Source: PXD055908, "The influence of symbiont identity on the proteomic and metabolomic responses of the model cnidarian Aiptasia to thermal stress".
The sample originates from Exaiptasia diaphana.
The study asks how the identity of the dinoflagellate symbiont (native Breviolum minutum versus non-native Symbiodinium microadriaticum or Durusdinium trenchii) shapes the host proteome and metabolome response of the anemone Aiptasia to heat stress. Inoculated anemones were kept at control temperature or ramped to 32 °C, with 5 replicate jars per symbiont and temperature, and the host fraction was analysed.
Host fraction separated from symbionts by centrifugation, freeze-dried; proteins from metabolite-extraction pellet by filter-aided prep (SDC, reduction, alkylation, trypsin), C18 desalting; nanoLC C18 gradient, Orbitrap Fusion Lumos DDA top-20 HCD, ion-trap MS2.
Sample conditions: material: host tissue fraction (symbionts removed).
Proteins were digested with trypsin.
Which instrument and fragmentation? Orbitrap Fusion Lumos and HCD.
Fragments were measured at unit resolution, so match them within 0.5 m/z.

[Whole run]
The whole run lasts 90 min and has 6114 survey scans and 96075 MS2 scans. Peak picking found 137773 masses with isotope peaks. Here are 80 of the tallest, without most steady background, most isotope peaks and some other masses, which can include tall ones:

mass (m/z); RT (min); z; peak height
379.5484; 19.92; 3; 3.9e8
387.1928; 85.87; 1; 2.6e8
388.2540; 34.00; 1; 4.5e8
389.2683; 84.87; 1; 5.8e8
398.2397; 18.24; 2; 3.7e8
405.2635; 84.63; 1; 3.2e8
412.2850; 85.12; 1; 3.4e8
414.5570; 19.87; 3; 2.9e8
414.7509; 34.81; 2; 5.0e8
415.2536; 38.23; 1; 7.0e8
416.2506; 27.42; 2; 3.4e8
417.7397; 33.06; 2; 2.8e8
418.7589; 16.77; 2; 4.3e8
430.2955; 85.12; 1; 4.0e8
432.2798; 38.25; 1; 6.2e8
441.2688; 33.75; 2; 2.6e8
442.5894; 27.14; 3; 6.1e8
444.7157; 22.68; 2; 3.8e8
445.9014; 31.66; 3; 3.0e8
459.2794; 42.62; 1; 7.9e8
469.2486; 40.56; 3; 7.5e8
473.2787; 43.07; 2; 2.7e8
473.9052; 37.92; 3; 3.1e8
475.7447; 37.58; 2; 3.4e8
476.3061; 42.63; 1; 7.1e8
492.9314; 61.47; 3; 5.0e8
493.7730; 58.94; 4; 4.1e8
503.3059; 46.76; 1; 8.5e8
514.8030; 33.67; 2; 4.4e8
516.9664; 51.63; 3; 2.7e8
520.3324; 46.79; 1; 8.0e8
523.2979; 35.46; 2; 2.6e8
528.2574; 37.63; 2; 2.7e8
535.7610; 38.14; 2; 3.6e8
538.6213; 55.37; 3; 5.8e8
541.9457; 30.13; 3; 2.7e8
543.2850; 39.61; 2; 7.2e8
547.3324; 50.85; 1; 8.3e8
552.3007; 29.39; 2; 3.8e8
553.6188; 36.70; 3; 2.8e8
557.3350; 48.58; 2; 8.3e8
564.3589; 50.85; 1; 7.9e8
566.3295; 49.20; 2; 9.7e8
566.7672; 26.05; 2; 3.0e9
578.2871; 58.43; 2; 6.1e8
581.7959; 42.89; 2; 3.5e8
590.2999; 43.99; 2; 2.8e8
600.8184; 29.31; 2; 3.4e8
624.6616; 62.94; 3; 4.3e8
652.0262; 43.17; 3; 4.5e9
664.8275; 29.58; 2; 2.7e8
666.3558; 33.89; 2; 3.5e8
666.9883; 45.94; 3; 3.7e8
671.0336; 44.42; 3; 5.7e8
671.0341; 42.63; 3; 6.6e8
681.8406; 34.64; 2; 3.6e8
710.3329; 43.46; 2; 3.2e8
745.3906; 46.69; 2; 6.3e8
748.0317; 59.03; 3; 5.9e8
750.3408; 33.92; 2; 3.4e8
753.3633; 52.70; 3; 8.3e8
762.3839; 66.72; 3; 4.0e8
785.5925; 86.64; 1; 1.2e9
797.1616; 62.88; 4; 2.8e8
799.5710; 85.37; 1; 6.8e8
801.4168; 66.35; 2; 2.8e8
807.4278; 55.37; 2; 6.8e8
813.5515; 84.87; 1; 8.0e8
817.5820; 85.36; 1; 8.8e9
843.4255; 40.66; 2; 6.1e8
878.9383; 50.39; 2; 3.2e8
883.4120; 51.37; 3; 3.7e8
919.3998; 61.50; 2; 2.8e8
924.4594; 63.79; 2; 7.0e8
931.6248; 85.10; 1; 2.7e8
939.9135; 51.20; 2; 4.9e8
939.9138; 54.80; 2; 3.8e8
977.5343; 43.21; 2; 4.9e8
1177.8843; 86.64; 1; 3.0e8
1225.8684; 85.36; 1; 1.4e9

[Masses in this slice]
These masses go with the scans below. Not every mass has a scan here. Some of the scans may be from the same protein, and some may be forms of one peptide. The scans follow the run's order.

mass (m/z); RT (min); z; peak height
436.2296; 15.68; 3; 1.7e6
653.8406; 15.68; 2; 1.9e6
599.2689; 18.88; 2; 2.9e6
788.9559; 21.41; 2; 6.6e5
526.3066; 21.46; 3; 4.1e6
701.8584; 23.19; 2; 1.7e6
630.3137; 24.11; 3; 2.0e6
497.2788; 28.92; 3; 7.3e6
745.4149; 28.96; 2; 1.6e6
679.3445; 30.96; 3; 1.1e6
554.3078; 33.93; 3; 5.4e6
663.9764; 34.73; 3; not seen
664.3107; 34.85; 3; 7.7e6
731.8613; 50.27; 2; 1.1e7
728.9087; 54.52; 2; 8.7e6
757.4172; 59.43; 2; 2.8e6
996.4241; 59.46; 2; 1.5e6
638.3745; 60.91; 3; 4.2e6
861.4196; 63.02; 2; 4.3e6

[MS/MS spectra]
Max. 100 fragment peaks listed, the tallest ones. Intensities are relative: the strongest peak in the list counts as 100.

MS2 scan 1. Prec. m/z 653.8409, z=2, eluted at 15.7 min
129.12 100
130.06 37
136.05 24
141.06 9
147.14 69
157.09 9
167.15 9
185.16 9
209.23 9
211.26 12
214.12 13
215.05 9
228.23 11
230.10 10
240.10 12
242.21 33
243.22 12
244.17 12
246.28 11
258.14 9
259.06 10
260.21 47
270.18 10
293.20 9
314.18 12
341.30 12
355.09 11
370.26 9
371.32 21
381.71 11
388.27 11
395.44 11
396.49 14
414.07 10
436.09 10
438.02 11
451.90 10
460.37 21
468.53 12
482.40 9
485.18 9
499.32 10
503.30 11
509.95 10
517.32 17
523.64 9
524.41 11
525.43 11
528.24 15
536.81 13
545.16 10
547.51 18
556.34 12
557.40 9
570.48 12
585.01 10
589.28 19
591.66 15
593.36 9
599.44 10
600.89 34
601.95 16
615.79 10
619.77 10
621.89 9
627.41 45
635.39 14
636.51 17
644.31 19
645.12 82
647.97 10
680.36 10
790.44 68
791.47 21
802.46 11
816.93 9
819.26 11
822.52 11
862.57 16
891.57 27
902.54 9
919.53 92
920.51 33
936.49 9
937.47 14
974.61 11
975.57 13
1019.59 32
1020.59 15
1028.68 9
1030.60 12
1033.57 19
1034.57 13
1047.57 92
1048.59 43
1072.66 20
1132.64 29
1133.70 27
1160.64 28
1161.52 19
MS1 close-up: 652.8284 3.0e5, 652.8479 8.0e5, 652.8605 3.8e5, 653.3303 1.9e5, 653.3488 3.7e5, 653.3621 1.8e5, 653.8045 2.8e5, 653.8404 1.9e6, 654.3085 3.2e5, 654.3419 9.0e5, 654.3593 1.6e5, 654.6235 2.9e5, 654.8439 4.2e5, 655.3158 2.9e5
Explained peaks: 129.12 is y1-H2O; 136.05 is immonium Y; 147.14 is y1; 211.26 is b2-NH3; 228.23 is b2; 242.21 is y2-H2O; 260.21 is y2; 370.26 is y3-H2O; 371.32 is y3-NH3; 388.27 is y3; 485.18 is b4; 499.32 is y4-H2O; 517.32 is y4; 556.34 is b5; 627.41 is b6; 645.12 is parent-H2O^2; 680.36 is y5; 790.44 is b7; 791.47 is b7 iso1; 822.52 is y7; 919.53 is b8; 920.51 is b8 iso1; 1047.57 is b9; 1048.59 is b9 iso1; 1160.64 is b10; 1161.52 is b10 iso1
Rank 1: AREQAAYEQLK
Confidence in the match: 0.99
Protein: ILEI/PANDER domain-containing protein (A0A913XWV2)

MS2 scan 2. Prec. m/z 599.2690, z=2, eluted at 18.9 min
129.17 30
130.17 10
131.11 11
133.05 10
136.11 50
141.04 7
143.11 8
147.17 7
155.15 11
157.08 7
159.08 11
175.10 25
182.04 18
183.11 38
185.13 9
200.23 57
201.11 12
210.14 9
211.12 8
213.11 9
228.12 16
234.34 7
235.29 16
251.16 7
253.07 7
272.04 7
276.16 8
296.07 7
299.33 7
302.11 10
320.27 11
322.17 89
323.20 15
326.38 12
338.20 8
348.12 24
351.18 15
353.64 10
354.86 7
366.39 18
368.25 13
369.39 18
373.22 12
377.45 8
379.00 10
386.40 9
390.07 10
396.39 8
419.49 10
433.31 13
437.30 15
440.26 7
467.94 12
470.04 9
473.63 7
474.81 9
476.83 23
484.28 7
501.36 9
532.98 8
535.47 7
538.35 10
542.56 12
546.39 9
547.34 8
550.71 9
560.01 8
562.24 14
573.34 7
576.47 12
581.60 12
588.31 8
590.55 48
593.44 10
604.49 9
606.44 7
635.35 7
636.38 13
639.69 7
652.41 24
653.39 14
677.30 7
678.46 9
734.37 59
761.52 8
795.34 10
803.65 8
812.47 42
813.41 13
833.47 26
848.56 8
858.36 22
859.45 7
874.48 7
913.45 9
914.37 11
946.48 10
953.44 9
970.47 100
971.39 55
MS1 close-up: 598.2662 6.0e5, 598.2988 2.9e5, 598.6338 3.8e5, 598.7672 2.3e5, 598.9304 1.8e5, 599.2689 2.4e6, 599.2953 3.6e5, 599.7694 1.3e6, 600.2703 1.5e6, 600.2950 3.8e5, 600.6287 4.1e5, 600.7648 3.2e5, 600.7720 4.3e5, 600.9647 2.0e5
Explained peaks: 157.08 is y1-H2O; 175.10 is y1; 200.23 is a2; 210.14 is b2-H2O; 228.12 is b2; 322.17 is y2; 368.25 is b4-H2O; 386.40 is b4; 437.30 is y3; 535.47 is y9^2; 538.35 is y4; 546.39 is b5; 590.55 is parent-H2O^2; 635.35 is y5-NH3; 652.41 is y5; 761.52 is b7; 812.47 is y6; 813.41 is y6 iso1; 858.36 is b8-H2O; 913.45 is y7; 970.47 is y8; 971.39 is y8 iso1
Rank 1: QVGTC(+57.02)NTDFR
Confidence in the match: 0.99
Protein: Uncharacterized protein (A0A913Y3T8)

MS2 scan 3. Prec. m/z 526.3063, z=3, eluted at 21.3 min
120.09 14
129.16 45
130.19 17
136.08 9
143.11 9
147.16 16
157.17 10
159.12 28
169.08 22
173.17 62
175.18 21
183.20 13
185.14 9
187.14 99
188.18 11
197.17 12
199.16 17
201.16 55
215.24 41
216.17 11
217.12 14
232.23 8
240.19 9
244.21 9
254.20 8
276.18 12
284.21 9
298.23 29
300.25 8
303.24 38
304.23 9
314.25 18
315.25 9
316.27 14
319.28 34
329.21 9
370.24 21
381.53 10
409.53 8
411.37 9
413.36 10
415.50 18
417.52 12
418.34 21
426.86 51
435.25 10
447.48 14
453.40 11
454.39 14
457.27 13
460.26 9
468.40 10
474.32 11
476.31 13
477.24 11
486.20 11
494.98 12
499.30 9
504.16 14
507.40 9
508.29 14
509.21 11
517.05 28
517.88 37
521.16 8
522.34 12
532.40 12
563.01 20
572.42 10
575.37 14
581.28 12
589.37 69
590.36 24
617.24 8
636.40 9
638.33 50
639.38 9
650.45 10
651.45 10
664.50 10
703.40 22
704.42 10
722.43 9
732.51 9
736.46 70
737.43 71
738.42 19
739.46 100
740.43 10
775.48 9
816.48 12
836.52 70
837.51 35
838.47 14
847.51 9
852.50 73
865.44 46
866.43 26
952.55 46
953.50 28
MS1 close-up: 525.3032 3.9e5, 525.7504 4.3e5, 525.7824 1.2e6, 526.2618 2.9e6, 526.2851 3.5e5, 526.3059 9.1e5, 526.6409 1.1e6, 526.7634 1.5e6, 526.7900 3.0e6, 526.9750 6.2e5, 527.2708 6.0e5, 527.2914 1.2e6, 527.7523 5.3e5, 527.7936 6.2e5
Explained peaks: 129.16 is b2^2 or y1-H2O; 147.16 is y1; 276.18 is y2; 381.53 is b8^2; 453.40 is b4; 457.27 is y8^2; 460.26 is y4; 532.40 is b5-H2O; 563.01 is y11^2; 589.37 is b6-H2O; 590.36 is b6-H2O iso1; 664.50 is b7; 703.40 is y6; 704.42 is y6 iso1; 816.48 is y7
Rank 1: KKPVPGGPLDQAIEK
Confidence in the match: 0.99
Protein: ILEI/PANDER domain-containing protein (A0A913XWV2)

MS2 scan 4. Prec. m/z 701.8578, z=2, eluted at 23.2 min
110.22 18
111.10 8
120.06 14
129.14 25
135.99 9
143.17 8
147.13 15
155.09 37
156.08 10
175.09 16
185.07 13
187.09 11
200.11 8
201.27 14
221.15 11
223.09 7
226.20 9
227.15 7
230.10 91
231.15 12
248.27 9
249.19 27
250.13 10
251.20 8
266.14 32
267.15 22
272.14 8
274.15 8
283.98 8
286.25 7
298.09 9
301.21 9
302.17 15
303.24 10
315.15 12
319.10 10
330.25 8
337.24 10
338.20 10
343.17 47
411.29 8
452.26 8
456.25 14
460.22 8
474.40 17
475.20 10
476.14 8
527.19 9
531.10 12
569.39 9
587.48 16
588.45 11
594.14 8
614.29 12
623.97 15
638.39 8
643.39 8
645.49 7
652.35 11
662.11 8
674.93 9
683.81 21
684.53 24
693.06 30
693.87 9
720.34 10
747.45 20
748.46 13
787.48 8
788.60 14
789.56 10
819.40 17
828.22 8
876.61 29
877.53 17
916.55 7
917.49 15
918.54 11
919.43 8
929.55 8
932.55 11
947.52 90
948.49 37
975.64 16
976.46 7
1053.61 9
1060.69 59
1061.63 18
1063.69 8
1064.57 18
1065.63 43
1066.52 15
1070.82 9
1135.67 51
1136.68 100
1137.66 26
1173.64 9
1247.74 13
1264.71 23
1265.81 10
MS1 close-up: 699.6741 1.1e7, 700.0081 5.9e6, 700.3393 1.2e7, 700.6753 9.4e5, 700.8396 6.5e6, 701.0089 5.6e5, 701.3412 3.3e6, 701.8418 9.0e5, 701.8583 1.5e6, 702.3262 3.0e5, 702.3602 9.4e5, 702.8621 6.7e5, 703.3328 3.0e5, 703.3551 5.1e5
Explained peaks: 129.14 is y1-H2O; 147.13 is y1; 230.10 is b2; 286.25 is y2-NH3; 303.24 is y2; 315.15 is a3; 343.17 is b3; 456.25 is b4; 474.40 is y8^2; 527.19 is b5; 569.39 is y5-H2O; 587.48 is y5 or y10^2; 638.39 is b6-H2O; 693.06 is parent-H2O^2; 747.45 is y6; 748.46 is y6 iso1; 876.61 is y7; 877.53 is y7 iso1; 929.55 is y8-H2O; 947.52 is y8; 948.49 is y8 iso1; 1060.69 is y9; 1061.63 is y9 iso1; 1173.64 is y10
Rank 1: DNIIAEC(+57.02)NAVRK
Confidence in the match: 0.99
Protein: ILEI/PANDER domain-containing protein (A0A913XWV2)

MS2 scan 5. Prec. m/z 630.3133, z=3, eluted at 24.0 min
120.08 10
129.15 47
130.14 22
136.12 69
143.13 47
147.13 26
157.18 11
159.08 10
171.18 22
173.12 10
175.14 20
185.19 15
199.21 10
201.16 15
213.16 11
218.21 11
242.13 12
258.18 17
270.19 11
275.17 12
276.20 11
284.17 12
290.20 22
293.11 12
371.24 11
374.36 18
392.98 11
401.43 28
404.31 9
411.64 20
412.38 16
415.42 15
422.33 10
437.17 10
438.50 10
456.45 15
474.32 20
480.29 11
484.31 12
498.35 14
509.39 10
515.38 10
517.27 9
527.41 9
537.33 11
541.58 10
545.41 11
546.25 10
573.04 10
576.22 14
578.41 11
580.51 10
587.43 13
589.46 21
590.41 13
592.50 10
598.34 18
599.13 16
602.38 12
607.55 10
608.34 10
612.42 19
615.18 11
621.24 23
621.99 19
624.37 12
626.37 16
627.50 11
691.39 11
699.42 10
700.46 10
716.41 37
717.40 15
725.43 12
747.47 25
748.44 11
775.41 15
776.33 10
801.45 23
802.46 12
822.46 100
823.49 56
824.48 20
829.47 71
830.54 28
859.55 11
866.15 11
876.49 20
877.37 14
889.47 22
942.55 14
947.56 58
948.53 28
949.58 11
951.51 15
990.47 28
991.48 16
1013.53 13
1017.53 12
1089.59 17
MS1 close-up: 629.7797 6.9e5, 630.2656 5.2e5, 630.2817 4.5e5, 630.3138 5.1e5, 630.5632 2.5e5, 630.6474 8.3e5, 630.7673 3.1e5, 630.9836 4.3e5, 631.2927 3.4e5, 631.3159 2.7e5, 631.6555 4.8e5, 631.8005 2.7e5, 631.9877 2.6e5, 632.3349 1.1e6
Against scan 4, the neutral mass is about 486.22 Da heavier. Shared peaks include that scan's y1, y6, y7, y8 and y8^2. Shifted by that mass: scan 4's b2 to 716.41 (b6 here), b3 to 829.47 (b7 here), b4 to 942.55 (b8 here), b5 to 1013.53 (b9 here).
Explained peaks: 129.15 is y1-H2O; 147.13 is y1; 213.16 is b2-NH3; 415.42 is b7^2; 474.32 is y8^2; 587.43 is y5; 602.38 is b5; 716.41 is b6; 717.40 is b6 iso1; 747.47 is y6; 748.44 is y6 iso1; 829.47 is b7; 876.49 is y7; 942.55 is b8; 947.56 is y8; 948.53 is y8 iso1; 1013.53 is b9
Rank 1: DNTRDNIIAEC(+57.02)NAVRK
Confidence in the match: 0.99
Protein: ILEI/PANDER domain-containing protein (A0A913XWV2)

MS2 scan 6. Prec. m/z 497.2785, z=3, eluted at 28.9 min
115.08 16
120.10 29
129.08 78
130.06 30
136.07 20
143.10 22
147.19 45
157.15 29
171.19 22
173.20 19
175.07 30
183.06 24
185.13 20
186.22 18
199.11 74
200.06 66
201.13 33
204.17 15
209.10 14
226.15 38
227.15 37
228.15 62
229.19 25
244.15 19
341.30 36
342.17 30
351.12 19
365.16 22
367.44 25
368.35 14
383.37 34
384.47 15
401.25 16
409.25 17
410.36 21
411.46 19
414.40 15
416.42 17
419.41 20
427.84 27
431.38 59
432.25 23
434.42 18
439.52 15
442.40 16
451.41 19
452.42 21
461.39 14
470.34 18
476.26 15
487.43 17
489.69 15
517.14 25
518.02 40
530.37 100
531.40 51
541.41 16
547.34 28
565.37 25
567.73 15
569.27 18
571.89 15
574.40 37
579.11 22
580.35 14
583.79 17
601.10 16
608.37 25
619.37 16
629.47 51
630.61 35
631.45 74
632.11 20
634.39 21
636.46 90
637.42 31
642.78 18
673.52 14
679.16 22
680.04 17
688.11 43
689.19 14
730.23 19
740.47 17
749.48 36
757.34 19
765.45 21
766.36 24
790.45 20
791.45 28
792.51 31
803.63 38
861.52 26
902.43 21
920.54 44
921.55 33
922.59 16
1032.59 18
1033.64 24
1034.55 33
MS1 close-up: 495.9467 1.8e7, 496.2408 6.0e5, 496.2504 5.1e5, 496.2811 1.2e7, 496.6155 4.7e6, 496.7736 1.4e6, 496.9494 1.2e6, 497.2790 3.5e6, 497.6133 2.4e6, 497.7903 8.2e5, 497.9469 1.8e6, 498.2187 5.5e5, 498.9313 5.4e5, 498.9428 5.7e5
Explained peaks: 157.15 is y1-H2O; 228.15 is b2 or y2-H2O; 367.44 is b7^2; 427.84 is y8^2; 431.38 is y4 or b8^2; 530.37 is y5; 547.34 is b5-H2O; 565.37 is b5; 619.37 is b6-NH3; 629.47 is y6; 632.11 is y12^2; 636.46 is b6; 637.42 is b6 iso1; 861.52 is b8
Rank 1: NIHSLAPQVVNAAR
Confidence in the match: 0.99
Protein: ILEI/PANDER domain-containing protein (A0A913XWV2)

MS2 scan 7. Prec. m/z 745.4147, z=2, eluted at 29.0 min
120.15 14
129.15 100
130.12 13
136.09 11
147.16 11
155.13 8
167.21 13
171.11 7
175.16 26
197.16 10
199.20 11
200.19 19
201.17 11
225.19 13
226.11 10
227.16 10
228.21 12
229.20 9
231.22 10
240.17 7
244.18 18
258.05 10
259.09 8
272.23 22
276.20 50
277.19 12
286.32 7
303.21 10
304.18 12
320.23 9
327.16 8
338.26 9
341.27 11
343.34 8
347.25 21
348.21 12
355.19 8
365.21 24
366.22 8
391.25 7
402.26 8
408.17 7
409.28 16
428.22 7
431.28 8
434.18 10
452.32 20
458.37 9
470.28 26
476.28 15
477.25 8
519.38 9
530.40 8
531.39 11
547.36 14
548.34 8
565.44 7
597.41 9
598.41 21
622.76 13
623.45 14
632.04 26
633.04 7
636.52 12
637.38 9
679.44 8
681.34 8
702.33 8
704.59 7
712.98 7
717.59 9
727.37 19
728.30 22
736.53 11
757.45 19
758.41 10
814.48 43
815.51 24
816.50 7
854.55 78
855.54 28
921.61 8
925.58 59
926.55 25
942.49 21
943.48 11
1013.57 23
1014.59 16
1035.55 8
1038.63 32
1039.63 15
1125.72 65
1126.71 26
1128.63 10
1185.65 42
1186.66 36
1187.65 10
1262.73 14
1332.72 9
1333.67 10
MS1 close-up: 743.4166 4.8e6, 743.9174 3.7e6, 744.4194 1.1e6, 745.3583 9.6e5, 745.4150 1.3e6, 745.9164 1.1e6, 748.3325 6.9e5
The same neutral mass as scan 6, in a different charge state and at about the same time. Recurring here: that scan's b5, b6, y5 and y12^2.
Explained peaks: 175.16 is y1; 200.19 is a2; 228.21 is b2; 347.25 is b3-H2O; 365.21 is b3; 366.22 is b3 iso1; 431.28 is y4; 434.18 is b4-H2O; 452.32 is b4; 530.40 is y5; 547.36 is b5-H2O; 565.44 is b5; 632.04 is y12^2; 636.52 is b6; 679.44 is y13-H2O^2; 736.53 is parent-H2O^2; 757.45 is y7; 758.41 is y7 iso1; 854.55 is y8; 855.54 is y8 iso1; 925.58 is y9; 926.55 is y9 iso1; 942.49 is b9-H2O; 943.48 is b9-H2O iso1; 1038.63 is y10; 1039.63 is y10 iso1; 1125.72 is y11; 1126.71 is y11 iso1; 1262.73 is y12
Rank 1: NIHSLAPQVVNAAR
Confidence in the match: 0.99
Protein: ILEI/PANDER domain-containing protein (A0A913XWV2)

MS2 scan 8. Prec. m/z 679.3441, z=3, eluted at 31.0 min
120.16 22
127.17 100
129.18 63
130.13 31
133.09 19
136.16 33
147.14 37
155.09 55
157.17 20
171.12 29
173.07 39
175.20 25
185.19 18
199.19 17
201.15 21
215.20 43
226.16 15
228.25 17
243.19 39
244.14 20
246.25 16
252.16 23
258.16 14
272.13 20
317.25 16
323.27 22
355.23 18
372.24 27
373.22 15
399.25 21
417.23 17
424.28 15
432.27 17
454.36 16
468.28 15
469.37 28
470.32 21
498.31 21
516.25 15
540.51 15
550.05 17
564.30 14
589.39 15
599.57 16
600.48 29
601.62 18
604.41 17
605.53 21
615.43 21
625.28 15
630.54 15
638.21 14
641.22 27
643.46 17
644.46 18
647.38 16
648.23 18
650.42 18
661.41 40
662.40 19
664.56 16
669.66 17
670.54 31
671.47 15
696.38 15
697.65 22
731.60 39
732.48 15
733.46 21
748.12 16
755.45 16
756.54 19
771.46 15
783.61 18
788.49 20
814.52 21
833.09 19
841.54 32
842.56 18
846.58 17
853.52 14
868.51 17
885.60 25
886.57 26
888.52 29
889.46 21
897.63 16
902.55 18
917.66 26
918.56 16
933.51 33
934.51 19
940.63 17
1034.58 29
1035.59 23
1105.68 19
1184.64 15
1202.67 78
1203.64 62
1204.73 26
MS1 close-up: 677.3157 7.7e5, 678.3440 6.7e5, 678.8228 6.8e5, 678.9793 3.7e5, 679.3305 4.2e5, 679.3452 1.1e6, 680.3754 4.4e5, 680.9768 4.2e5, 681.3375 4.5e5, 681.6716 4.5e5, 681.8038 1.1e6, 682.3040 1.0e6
Explained peaks: 129.18 is y1-H2O; 147.14 is y1; 215.20 is a2; 228.25 is y2-H2O; 243.19 is b2; 246.25 is y2; 372.24 is b3; 600.48 is y5; 605.53 is y11^2; 643.46 is b6; 697.65 is y13^2; 748.12 is y14^2; 756.54 is b7; 783.61 is y15^2; 833.09 is y16^2; 888.52 is y8; 897.63 is y17^2
Rank 1: LEEVATLASSM(+15.99)SSNPEKVK
Confidence in the match: 0.99
Protein: ILEI/PANDER domain-containing protein (A0A913XWV2)

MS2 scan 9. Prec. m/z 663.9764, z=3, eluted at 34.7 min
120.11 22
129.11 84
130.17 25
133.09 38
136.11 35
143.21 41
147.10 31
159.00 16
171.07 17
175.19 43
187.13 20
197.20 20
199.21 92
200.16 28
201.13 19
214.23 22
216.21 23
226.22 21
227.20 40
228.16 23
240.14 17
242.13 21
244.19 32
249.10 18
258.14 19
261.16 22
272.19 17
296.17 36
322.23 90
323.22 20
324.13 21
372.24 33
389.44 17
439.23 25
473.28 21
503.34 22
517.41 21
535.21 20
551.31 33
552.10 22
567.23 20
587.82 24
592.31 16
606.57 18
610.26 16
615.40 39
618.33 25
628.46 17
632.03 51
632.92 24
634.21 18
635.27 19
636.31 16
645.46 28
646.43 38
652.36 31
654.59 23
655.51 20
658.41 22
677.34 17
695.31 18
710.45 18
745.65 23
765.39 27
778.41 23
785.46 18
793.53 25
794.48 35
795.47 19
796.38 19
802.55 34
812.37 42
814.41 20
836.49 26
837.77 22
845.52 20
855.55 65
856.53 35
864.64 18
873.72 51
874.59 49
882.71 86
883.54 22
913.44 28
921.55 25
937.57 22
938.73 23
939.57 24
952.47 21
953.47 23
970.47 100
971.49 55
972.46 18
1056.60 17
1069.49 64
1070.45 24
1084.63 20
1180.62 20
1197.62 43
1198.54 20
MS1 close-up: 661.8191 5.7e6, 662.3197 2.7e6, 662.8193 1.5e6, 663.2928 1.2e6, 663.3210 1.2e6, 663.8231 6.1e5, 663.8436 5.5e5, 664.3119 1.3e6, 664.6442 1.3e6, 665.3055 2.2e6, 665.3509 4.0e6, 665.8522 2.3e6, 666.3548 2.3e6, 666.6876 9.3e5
Against scan 2, the neutral mass is about 792.38 Da heavier. The peaks in common include scan 2's y1, y2, y5, y6, y7 and y8.
Explained peaks: 120.11 is immonium F; 136.11 is immonium Y; 175.19 is y1; 199.21 is a2; 227.20 is b2; 322.23 is y2; 635.27 is y5-NH3; 652.36 is y5; 765.39 is a6; 793.53 is b6 or y13-H2O^2; 802.55 is y13^2; 812.37 is y6; 882.71 is y14^2; 913.44 is y7; 921.55 is b7; 970.47 is y8; 971.49 is y8 iso1; 1069.49 is y9; 1070.45 is y9 iso1; 1197.62 is y10; 1198.54 is y10 iso1
Rank 1: ILC(+57.02)YDKQVGTC(+57.02)NTDFR
Confidence in the match: 0.99
Protein: Uncharacterized protein (A0A913Y3T8)

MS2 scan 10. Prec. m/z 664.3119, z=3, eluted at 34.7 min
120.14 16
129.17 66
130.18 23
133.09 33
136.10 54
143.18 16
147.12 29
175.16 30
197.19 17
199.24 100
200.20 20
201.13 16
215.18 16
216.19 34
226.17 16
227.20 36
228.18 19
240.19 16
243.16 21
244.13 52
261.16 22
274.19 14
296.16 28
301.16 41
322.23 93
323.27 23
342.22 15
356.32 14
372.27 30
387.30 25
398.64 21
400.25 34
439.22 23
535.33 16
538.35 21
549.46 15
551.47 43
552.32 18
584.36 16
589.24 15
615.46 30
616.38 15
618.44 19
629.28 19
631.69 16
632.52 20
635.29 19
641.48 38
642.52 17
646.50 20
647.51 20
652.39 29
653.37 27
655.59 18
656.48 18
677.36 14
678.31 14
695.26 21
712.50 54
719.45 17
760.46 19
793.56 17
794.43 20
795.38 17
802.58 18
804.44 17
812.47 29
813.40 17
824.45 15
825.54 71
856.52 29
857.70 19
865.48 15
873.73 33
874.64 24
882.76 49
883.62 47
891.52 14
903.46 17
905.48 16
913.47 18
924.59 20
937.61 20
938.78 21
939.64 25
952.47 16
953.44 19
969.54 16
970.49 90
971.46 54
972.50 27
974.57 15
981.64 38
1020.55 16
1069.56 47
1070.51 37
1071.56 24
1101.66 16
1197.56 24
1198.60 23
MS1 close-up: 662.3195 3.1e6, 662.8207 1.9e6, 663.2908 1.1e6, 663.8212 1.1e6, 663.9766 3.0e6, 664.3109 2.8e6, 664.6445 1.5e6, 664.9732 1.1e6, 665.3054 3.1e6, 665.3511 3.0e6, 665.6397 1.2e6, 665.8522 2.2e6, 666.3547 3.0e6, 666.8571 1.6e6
Explained peaks: 120.14 is immonium F; 136.10 is immonium Y; 175.16 is y1; 199.24 is a2; 227.20 is b2; 322.23 is y2; 387.30 is b3; 535.33 is y9^2 or y13^3; 538.35 is y4; 635.29 is y5-NH3; 652.39 is y5; 793.56 is b6 or y13-H2O^2; 802.58 is y13^2; 812.47 is y6; 813.40 is y6 iso1; 882.76 is y14^2; 903.46 is b7-H2O; 913.47 is y7; 970.49 is y8; 971.46 is y8 iso1; 1020.55 is b8; 1069.56 is y9; 1070.51 is y9 iso1; 1197.56 is y10
Rank 1: ILC(+57.02)YDKQVGTC(+57.02)NTDFR picked at isotope +1
Confidence in the match: 0.99
Protein: Uncharacterized protein (A0A913Y3T8)

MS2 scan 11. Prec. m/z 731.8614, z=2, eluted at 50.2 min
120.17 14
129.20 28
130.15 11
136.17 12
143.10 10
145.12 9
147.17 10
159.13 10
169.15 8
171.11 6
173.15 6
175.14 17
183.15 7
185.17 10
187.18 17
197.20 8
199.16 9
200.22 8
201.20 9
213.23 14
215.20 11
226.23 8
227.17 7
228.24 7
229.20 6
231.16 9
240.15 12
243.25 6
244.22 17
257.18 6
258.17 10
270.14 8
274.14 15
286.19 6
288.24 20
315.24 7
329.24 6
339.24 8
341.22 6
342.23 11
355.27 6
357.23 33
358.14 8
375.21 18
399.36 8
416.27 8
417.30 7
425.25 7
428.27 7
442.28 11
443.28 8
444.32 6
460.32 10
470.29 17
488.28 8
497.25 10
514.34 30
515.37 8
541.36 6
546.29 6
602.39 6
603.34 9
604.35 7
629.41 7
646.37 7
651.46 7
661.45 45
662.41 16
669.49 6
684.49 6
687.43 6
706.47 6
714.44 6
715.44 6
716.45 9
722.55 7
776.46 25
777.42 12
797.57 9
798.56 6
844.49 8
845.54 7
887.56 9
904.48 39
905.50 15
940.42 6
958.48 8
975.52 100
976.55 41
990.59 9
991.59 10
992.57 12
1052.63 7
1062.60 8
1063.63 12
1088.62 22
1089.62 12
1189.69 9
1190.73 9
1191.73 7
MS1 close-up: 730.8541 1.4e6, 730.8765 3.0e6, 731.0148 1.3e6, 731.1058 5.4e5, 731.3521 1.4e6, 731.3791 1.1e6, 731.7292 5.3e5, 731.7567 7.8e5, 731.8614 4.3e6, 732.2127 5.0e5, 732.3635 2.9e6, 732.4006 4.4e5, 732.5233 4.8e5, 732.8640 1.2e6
Explained peaks: 120.17 is immonium F; 145.12 is b2; 175.14 is y1; 270.14 is y2-H2O; 274.14 is b3; 288.24 is y2; 357.23 is b4-H2O; 375.21 is b4; 399.36 is y3-H2O; 417.30 is y3; 460.32 is a5; 470.29 is b5-H2O; 488.28 is b5; 514.34 is y4; 515.37 is y4 iso1; 541.36 is b6-H2O; 661.45 is y5; 662.41 is y5 iso1; 669.49 is b7-H2O; 687.43 is b7; 776.46 is y6; 777.42 is y6 iso1; 904.48 is y7; 905.50 is y7 iso1; 958.48 is y8-NH3; 975.52 is y8; 976.55 is y8 iso1; 1088.62 is y9; 1089.62 is y9 iso1; 1189.69 is y10
Rank 1: SGETIAQDFPEIR
Confidence in the match: 0.99
Protein: ILEI/PANDER domain-containing protein (A0A913XWV2)

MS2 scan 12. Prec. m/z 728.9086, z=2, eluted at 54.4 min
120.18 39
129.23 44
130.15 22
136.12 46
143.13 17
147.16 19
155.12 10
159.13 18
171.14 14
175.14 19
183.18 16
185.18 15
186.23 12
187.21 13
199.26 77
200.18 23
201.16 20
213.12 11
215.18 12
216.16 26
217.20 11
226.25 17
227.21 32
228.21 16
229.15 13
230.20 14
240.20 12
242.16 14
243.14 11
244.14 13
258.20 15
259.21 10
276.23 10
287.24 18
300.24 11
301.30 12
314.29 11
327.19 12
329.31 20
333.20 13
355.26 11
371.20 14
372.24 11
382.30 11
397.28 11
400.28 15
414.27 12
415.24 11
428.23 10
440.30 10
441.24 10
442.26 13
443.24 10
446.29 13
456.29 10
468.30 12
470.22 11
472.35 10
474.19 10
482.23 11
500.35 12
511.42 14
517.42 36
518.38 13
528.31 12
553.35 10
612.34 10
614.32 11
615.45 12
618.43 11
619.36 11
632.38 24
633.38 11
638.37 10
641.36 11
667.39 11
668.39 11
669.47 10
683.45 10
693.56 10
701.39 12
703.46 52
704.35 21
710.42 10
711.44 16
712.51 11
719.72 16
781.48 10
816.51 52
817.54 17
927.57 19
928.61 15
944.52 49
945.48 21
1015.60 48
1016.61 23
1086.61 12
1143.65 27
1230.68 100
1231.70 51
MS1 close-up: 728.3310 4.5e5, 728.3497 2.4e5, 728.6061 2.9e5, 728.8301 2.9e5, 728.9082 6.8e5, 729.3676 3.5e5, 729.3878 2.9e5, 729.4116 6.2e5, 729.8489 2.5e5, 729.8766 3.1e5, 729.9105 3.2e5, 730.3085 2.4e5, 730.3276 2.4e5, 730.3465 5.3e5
Explained peaks: 175.14 is y1; 199.26 is a2; 227.21 is b2; 258.20 is y2-H2O; 276.23 is y2; 314.29 is b3; 333.20 is y3; 371.20 is b4; 414.27 is a5; 442.26 is b5; 446.29 is y4; 500.35 is y5-NH3; 517.42 is y5; 518.38 is y5 iso1; 614.32 is y6-H2O; 632.38 is y6; 633.38 is y6 iso1; 641.36 is b7; 703.46 is y7; 704.35 is y7 iso1; 816.51 is y8; 817.54 is y8 iso1; 927.57 is y9-NH3; 944.52 is y9; 945.48 is y9 iso1; 1015.60 is y10; 1016.61 is y10 iso1; 1086.61 is y11; 1143.65 is y12; 1230.68 is y13; 1231.70 is y13 iso1
Rank 1: IISGAAQLADALGTR
Confidence in the match: 0.99
Protein: ILEI/PANDER domain-containing protein (A0A913XWV2)

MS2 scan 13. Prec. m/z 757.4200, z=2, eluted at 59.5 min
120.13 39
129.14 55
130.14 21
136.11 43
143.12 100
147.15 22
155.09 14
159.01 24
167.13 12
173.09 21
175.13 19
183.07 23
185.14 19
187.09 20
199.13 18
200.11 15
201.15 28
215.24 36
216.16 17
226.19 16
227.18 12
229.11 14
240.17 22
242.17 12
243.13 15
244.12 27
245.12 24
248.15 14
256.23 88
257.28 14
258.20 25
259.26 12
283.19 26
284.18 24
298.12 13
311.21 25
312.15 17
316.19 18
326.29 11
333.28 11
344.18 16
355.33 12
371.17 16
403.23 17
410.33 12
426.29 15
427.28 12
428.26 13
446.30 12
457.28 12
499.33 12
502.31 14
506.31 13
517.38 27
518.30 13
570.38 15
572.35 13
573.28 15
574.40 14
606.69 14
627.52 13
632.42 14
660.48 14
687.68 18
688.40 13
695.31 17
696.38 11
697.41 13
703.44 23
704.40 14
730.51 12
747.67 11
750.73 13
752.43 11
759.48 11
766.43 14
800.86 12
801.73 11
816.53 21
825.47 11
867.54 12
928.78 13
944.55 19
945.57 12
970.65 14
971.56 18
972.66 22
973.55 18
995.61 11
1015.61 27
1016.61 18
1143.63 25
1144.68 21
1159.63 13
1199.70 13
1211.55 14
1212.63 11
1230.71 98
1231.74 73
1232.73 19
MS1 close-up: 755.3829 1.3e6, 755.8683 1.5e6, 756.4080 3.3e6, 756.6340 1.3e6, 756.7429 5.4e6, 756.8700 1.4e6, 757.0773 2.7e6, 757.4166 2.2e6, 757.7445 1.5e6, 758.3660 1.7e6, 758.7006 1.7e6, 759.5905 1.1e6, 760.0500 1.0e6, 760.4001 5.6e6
Compared with scan 12, this peptide measures about 57.02 Da heavier. Recurring here: that scan's y5, y6, y7, y8, y9, y10, y12 and y13. Shifted by that mass: scan 12's b3 to 371.17, b4 to 428.26, b5 to 499.33.
Explained peaks: 143.12 is a1; 175.13 is y1; 256.23 is a2; 258.20 is y2-H2O; 316.19 is y3-NH3; 333.28 is y3; 371.17 is b3; 410.33 is b4-H2O; 428.26 is b4; 446.30 is y4; 499.33 is b5; 517.38 is y5; 570.38 is b6; 572.35 is y12^2; 632.42 is y6; 703.44 is y7; 704.40 is y7 iso1; 816.53 is y8; 944.55 is y9; 945.57 is y9 iso1; 1015.61 is y10; 1016.61 is y10 iso1; 1143.63 is y12; 1144.68 is y12 iso1; 1230.71 is y13; 1231.74 is y13 iso1
Rank 1: (+57.02)-IISGAAQLADALGTR
Confidence in the match: 0.75
Protein: ILEI/PANDER domain-containing protein (A0A913XWV2), if the peptide is right

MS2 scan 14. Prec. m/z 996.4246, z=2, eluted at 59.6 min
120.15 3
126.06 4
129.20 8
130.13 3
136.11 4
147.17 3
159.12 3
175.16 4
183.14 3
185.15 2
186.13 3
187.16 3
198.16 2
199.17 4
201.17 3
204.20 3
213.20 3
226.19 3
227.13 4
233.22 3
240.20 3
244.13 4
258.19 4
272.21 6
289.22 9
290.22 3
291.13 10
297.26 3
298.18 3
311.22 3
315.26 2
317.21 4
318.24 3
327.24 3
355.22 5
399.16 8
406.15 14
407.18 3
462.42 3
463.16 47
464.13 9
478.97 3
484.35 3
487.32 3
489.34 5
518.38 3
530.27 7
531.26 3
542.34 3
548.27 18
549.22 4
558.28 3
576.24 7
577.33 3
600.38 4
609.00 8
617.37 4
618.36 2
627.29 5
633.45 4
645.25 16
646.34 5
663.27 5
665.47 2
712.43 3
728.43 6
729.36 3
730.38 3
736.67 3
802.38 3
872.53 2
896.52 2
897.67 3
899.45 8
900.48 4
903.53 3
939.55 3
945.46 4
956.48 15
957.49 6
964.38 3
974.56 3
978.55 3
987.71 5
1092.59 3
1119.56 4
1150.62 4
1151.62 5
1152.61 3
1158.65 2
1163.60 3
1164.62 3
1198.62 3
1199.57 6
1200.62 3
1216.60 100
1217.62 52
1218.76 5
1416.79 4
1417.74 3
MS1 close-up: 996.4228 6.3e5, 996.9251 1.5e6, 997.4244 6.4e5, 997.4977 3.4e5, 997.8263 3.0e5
Explained peaks: 136.11 is immonium Y; 175.16 is y1; 272.21 is y2; 291.13 is b2; 406.15 is b3; 407.18 is b3 iso1; 463.16 is b4; 464.13 is b4 iso1; 489.34 is y4; 548.27 is a5; 558.28 is b5-H2O; 576.24 is b5; 577.33 is b5 iso1; 617.37 is y5; 645.25 is b6-H2O; 646.34 is b6-H2O iso1; 663.27 is b6; 728.43 is y6-NH3; 729.36 is y6-NH3 iso1; 802.38 is y7; 899.45 is y8; 900.48 is y8 iso1; 939.55 is y9-NH3; 956.48 is y9; 957.49 is y9 iso1; 1119.56 is y10; 1198.62 is y11-H2O; 1199.57 is y11-NH3; 1200.62 is y11-NH3 iso1; 1216.60 is y11; 1217.62 is y11 iso1; 1416.79 is y13; 1417.74 is y13 iso1
Rank 1: C(+39.99)M(+15.99)DGISIPYGPGQQGC(+57.02)PR
Confidence in the match: 0.90
Protein: Uncharacterized protein (A0A913Y3T8)

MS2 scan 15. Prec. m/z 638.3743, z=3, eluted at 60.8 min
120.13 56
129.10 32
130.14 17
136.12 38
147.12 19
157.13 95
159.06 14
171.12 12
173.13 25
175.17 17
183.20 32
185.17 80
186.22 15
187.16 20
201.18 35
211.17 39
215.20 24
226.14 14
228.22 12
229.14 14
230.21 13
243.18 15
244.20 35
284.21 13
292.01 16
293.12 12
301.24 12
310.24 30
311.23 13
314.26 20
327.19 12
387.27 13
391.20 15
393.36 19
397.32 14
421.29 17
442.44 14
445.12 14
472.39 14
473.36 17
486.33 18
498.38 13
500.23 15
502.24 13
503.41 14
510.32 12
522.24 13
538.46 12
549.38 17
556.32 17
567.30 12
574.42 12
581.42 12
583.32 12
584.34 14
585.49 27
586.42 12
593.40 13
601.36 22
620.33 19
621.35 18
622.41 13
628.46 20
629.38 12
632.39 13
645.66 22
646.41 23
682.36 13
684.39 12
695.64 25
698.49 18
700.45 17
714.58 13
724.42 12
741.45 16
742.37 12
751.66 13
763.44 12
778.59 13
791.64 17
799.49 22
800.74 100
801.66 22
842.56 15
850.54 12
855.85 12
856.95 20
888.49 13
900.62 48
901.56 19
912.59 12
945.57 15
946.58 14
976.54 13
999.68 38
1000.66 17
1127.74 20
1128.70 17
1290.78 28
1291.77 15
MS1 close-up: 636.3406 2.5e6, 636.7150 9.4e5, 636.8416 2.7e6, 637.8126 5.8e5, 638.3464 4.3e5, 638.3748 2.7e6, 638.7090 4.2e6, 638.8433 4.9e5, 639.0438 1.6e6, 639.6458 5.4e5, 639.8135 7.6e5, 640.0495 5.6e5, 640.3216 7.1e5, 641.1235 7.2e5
Explained peaks: 129.10 is y1-H2O; 136.12 is immonium Y; 147.12 is y1; 157.13 is a2; 185.17 is b2; 244.20 is y2; 314.26 is b3; 486.33 is y4; 585.49 is y5; 586.42 is y5 iso1; 695.64 is y12^2; 698.49 is y6; 714.58 is b13^2; 799.49 is y7; 800.74 is y14^2; 900.62 is y8; 901.56 is y8 iso1; 999.68 is y9; 1000.66 is y9 iso1; 1127.74 is y10; 1128.70 is y10 iso1; 1290.78 is y11; 1291.77 is y11 iso1
Rank 1: ALEPLVYQVTTLVNKPK
Confidence in the match: 0.99
Protein: ILEI/PANDER domain-containing protein (A0A913XWV2)

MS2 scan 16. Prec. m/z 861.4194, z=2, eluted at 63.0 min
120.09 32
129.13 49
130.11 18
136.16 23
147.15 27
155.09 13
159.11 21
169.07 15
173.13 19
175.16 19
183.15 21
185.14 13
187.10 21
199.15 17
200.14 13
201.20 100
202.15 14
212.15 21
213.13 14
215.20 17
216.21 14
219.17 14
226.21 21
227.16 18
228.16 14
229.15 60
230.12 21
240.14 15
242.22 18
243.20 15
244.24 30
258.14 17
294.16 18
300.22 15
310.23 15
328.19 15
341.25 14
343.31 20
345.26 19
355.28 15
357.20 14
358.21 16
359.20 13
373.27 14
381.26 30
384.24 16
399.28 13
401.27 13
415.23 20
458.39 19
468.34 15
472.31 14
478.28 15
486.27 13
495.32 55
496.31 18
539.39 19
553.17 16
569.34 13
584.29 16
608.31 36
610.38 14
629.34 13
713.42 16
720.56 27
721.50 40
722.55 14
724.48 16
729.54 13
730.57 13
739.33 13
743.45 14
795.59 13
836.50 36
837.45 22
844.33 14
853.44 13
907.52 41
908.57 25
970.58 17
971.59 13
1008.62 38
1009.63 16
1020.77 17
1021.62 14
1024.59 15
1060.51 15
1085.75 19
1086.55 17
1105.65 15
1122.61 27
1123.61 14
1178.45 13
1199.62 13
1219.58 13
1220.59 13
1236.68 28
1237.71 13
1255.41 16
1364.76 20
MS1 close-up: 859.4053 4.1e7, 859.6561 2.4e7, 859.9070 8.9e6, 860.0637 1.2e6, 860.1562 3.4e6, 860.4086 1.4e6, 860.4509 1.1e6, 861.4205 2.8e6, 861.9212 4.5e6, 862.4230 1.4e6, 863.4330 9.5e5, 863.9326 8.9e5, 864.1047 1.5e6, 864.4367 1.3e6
Explained peaks: 120.09 is immonium F; 129.13 is y1-H2O; 147.15 is y1; 201.20 is a2; 229.15 is b2; 294.16 is y2; 358.21 is b3; 381.26 is y3; 415.23 is b4; 468.34 is b5-H2O; 478.28 is y4-NH3; 486.27 is b5; 495.32 is y4; 496.31 is y4 iso1; 608.31 is y5; 721.50 is y6; 722.55 is y6 iso1; 836.50 is y7; 837.45 is y7 iso1; 907.52 is y8; 908.57 is y8 iso1; 1008.62 is y9; 1009.63 is y9 iso1; 1122.61 is y10; 1123.61 is y10 iso1; 1236.68 is y11; 1237.71 is y11 iso1; 1364.76 is y13
Rank 1: DLEGANNTADLLNSFK
Confidence in the match: 0.99
Protein: ILEI/PANDER domain-containing protein (A0A913XWV2)

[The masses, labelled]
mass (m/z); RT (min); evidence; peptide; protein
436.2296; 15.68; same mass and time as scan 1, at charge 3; AREQAAYEQLK; ILEI/PANDER domain-containing protein (A0A913XWV2)
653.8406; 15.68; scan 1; AREQAAYEQLK; ILEI/PANDER domain-containing protein (A0A913XWV2)
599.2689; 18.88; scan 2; QVGTC(+57.02)NTDFR; Uncharacterized protein (A0A913Y3T8)
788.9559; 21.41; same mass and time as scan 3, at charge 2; KKPVPGGPLDQAIEK; ILEI/PANDER domain-containing protein (A0A913XWV2)
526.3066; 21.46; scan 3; KKPVPGGPLDQAIEK; ILEI/PANDER domain-containing protein (A0A913XWV2)
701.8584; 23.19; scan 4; DNIIAEC(+57.02)NAVRK; ILEI/PANDER domain-containing protein (A0A913XWV2)
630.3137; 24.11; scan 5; DNTRDNIIAEC(+57.02)NAVRK; ILEI/PANDER domain-containing protein (A0A913XWV2)
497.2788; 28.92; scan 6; NIHSLAPQVVNAAR; ILEI/PANDER domain-containing protein (A0A913XWV2)
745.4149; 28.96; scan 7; NIHSLAPQVVNAAR; ILEI/PANDER domain-containing protein (A0A913XWV2)
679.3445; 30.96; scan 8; LEEVATLASSM(+15.99)SSNPEKVK; ILEI/PANDER domain-containing protein (A0A913XWV2)
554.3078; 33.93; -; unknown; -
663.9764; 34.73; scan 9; ILC(+57.02)YDKQVGTC(+57.02)NTDFR; Uncharacterized protein (A0A913Y3T8)
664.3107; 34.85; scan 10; ILC(+57.02)YDKQVGTC(+57.02)NTDFR picked at isotope +1; Uncharacterized protein (A0A913Y3T8)
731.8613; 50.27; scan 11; SGETIAQDFPEIR; ILEI/PANDER domain-containing protein (A0A913XWV2)
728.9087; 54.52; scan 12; IISGAAQLADALGTR; ILEI/PANDER domain-containing protein (A0A913XWV2)
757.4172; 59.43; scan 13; (+57.02)-IISGAAQLADALGTR (uncertain); ILEI/PANDER domain-containing protein (A0A913XWV2), if the peptide is right
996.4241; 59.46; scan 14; C(+39.99)M(+15.99)DGISIPYGPGQQGC(+57.02)PR; Uncharacterized protein (A0A913Y3T8)
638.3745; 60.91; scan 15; ALEPLVYQVTTLVNKPK; ILEI/PANDER domain-containing protein (A0A913XWV2)
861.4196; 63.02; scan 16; DLEGANNTADLLNSFK; ILEI/PANDER domain-containing protein (A0A913XWV2)

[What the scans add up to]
- Scans 1, 3, 4, 5, 6, 7, 8, 11, 12, 15 and 16: 10 peptides of ILEI/PANDER domain-containing protein (A0A913XWV2). These scans cover residues 36-52, 81-93, 169-184, 316-346, 382-396, 456-474, 482-495 and 684-694 of its 1292 residues. Scan 13 may belong here too.
- Scans 2, 9, 10 and 14: 3 peptides of Uncharacterized protein (A0A913Y3T8). These scans cover residues 104-137 of its 261 residues.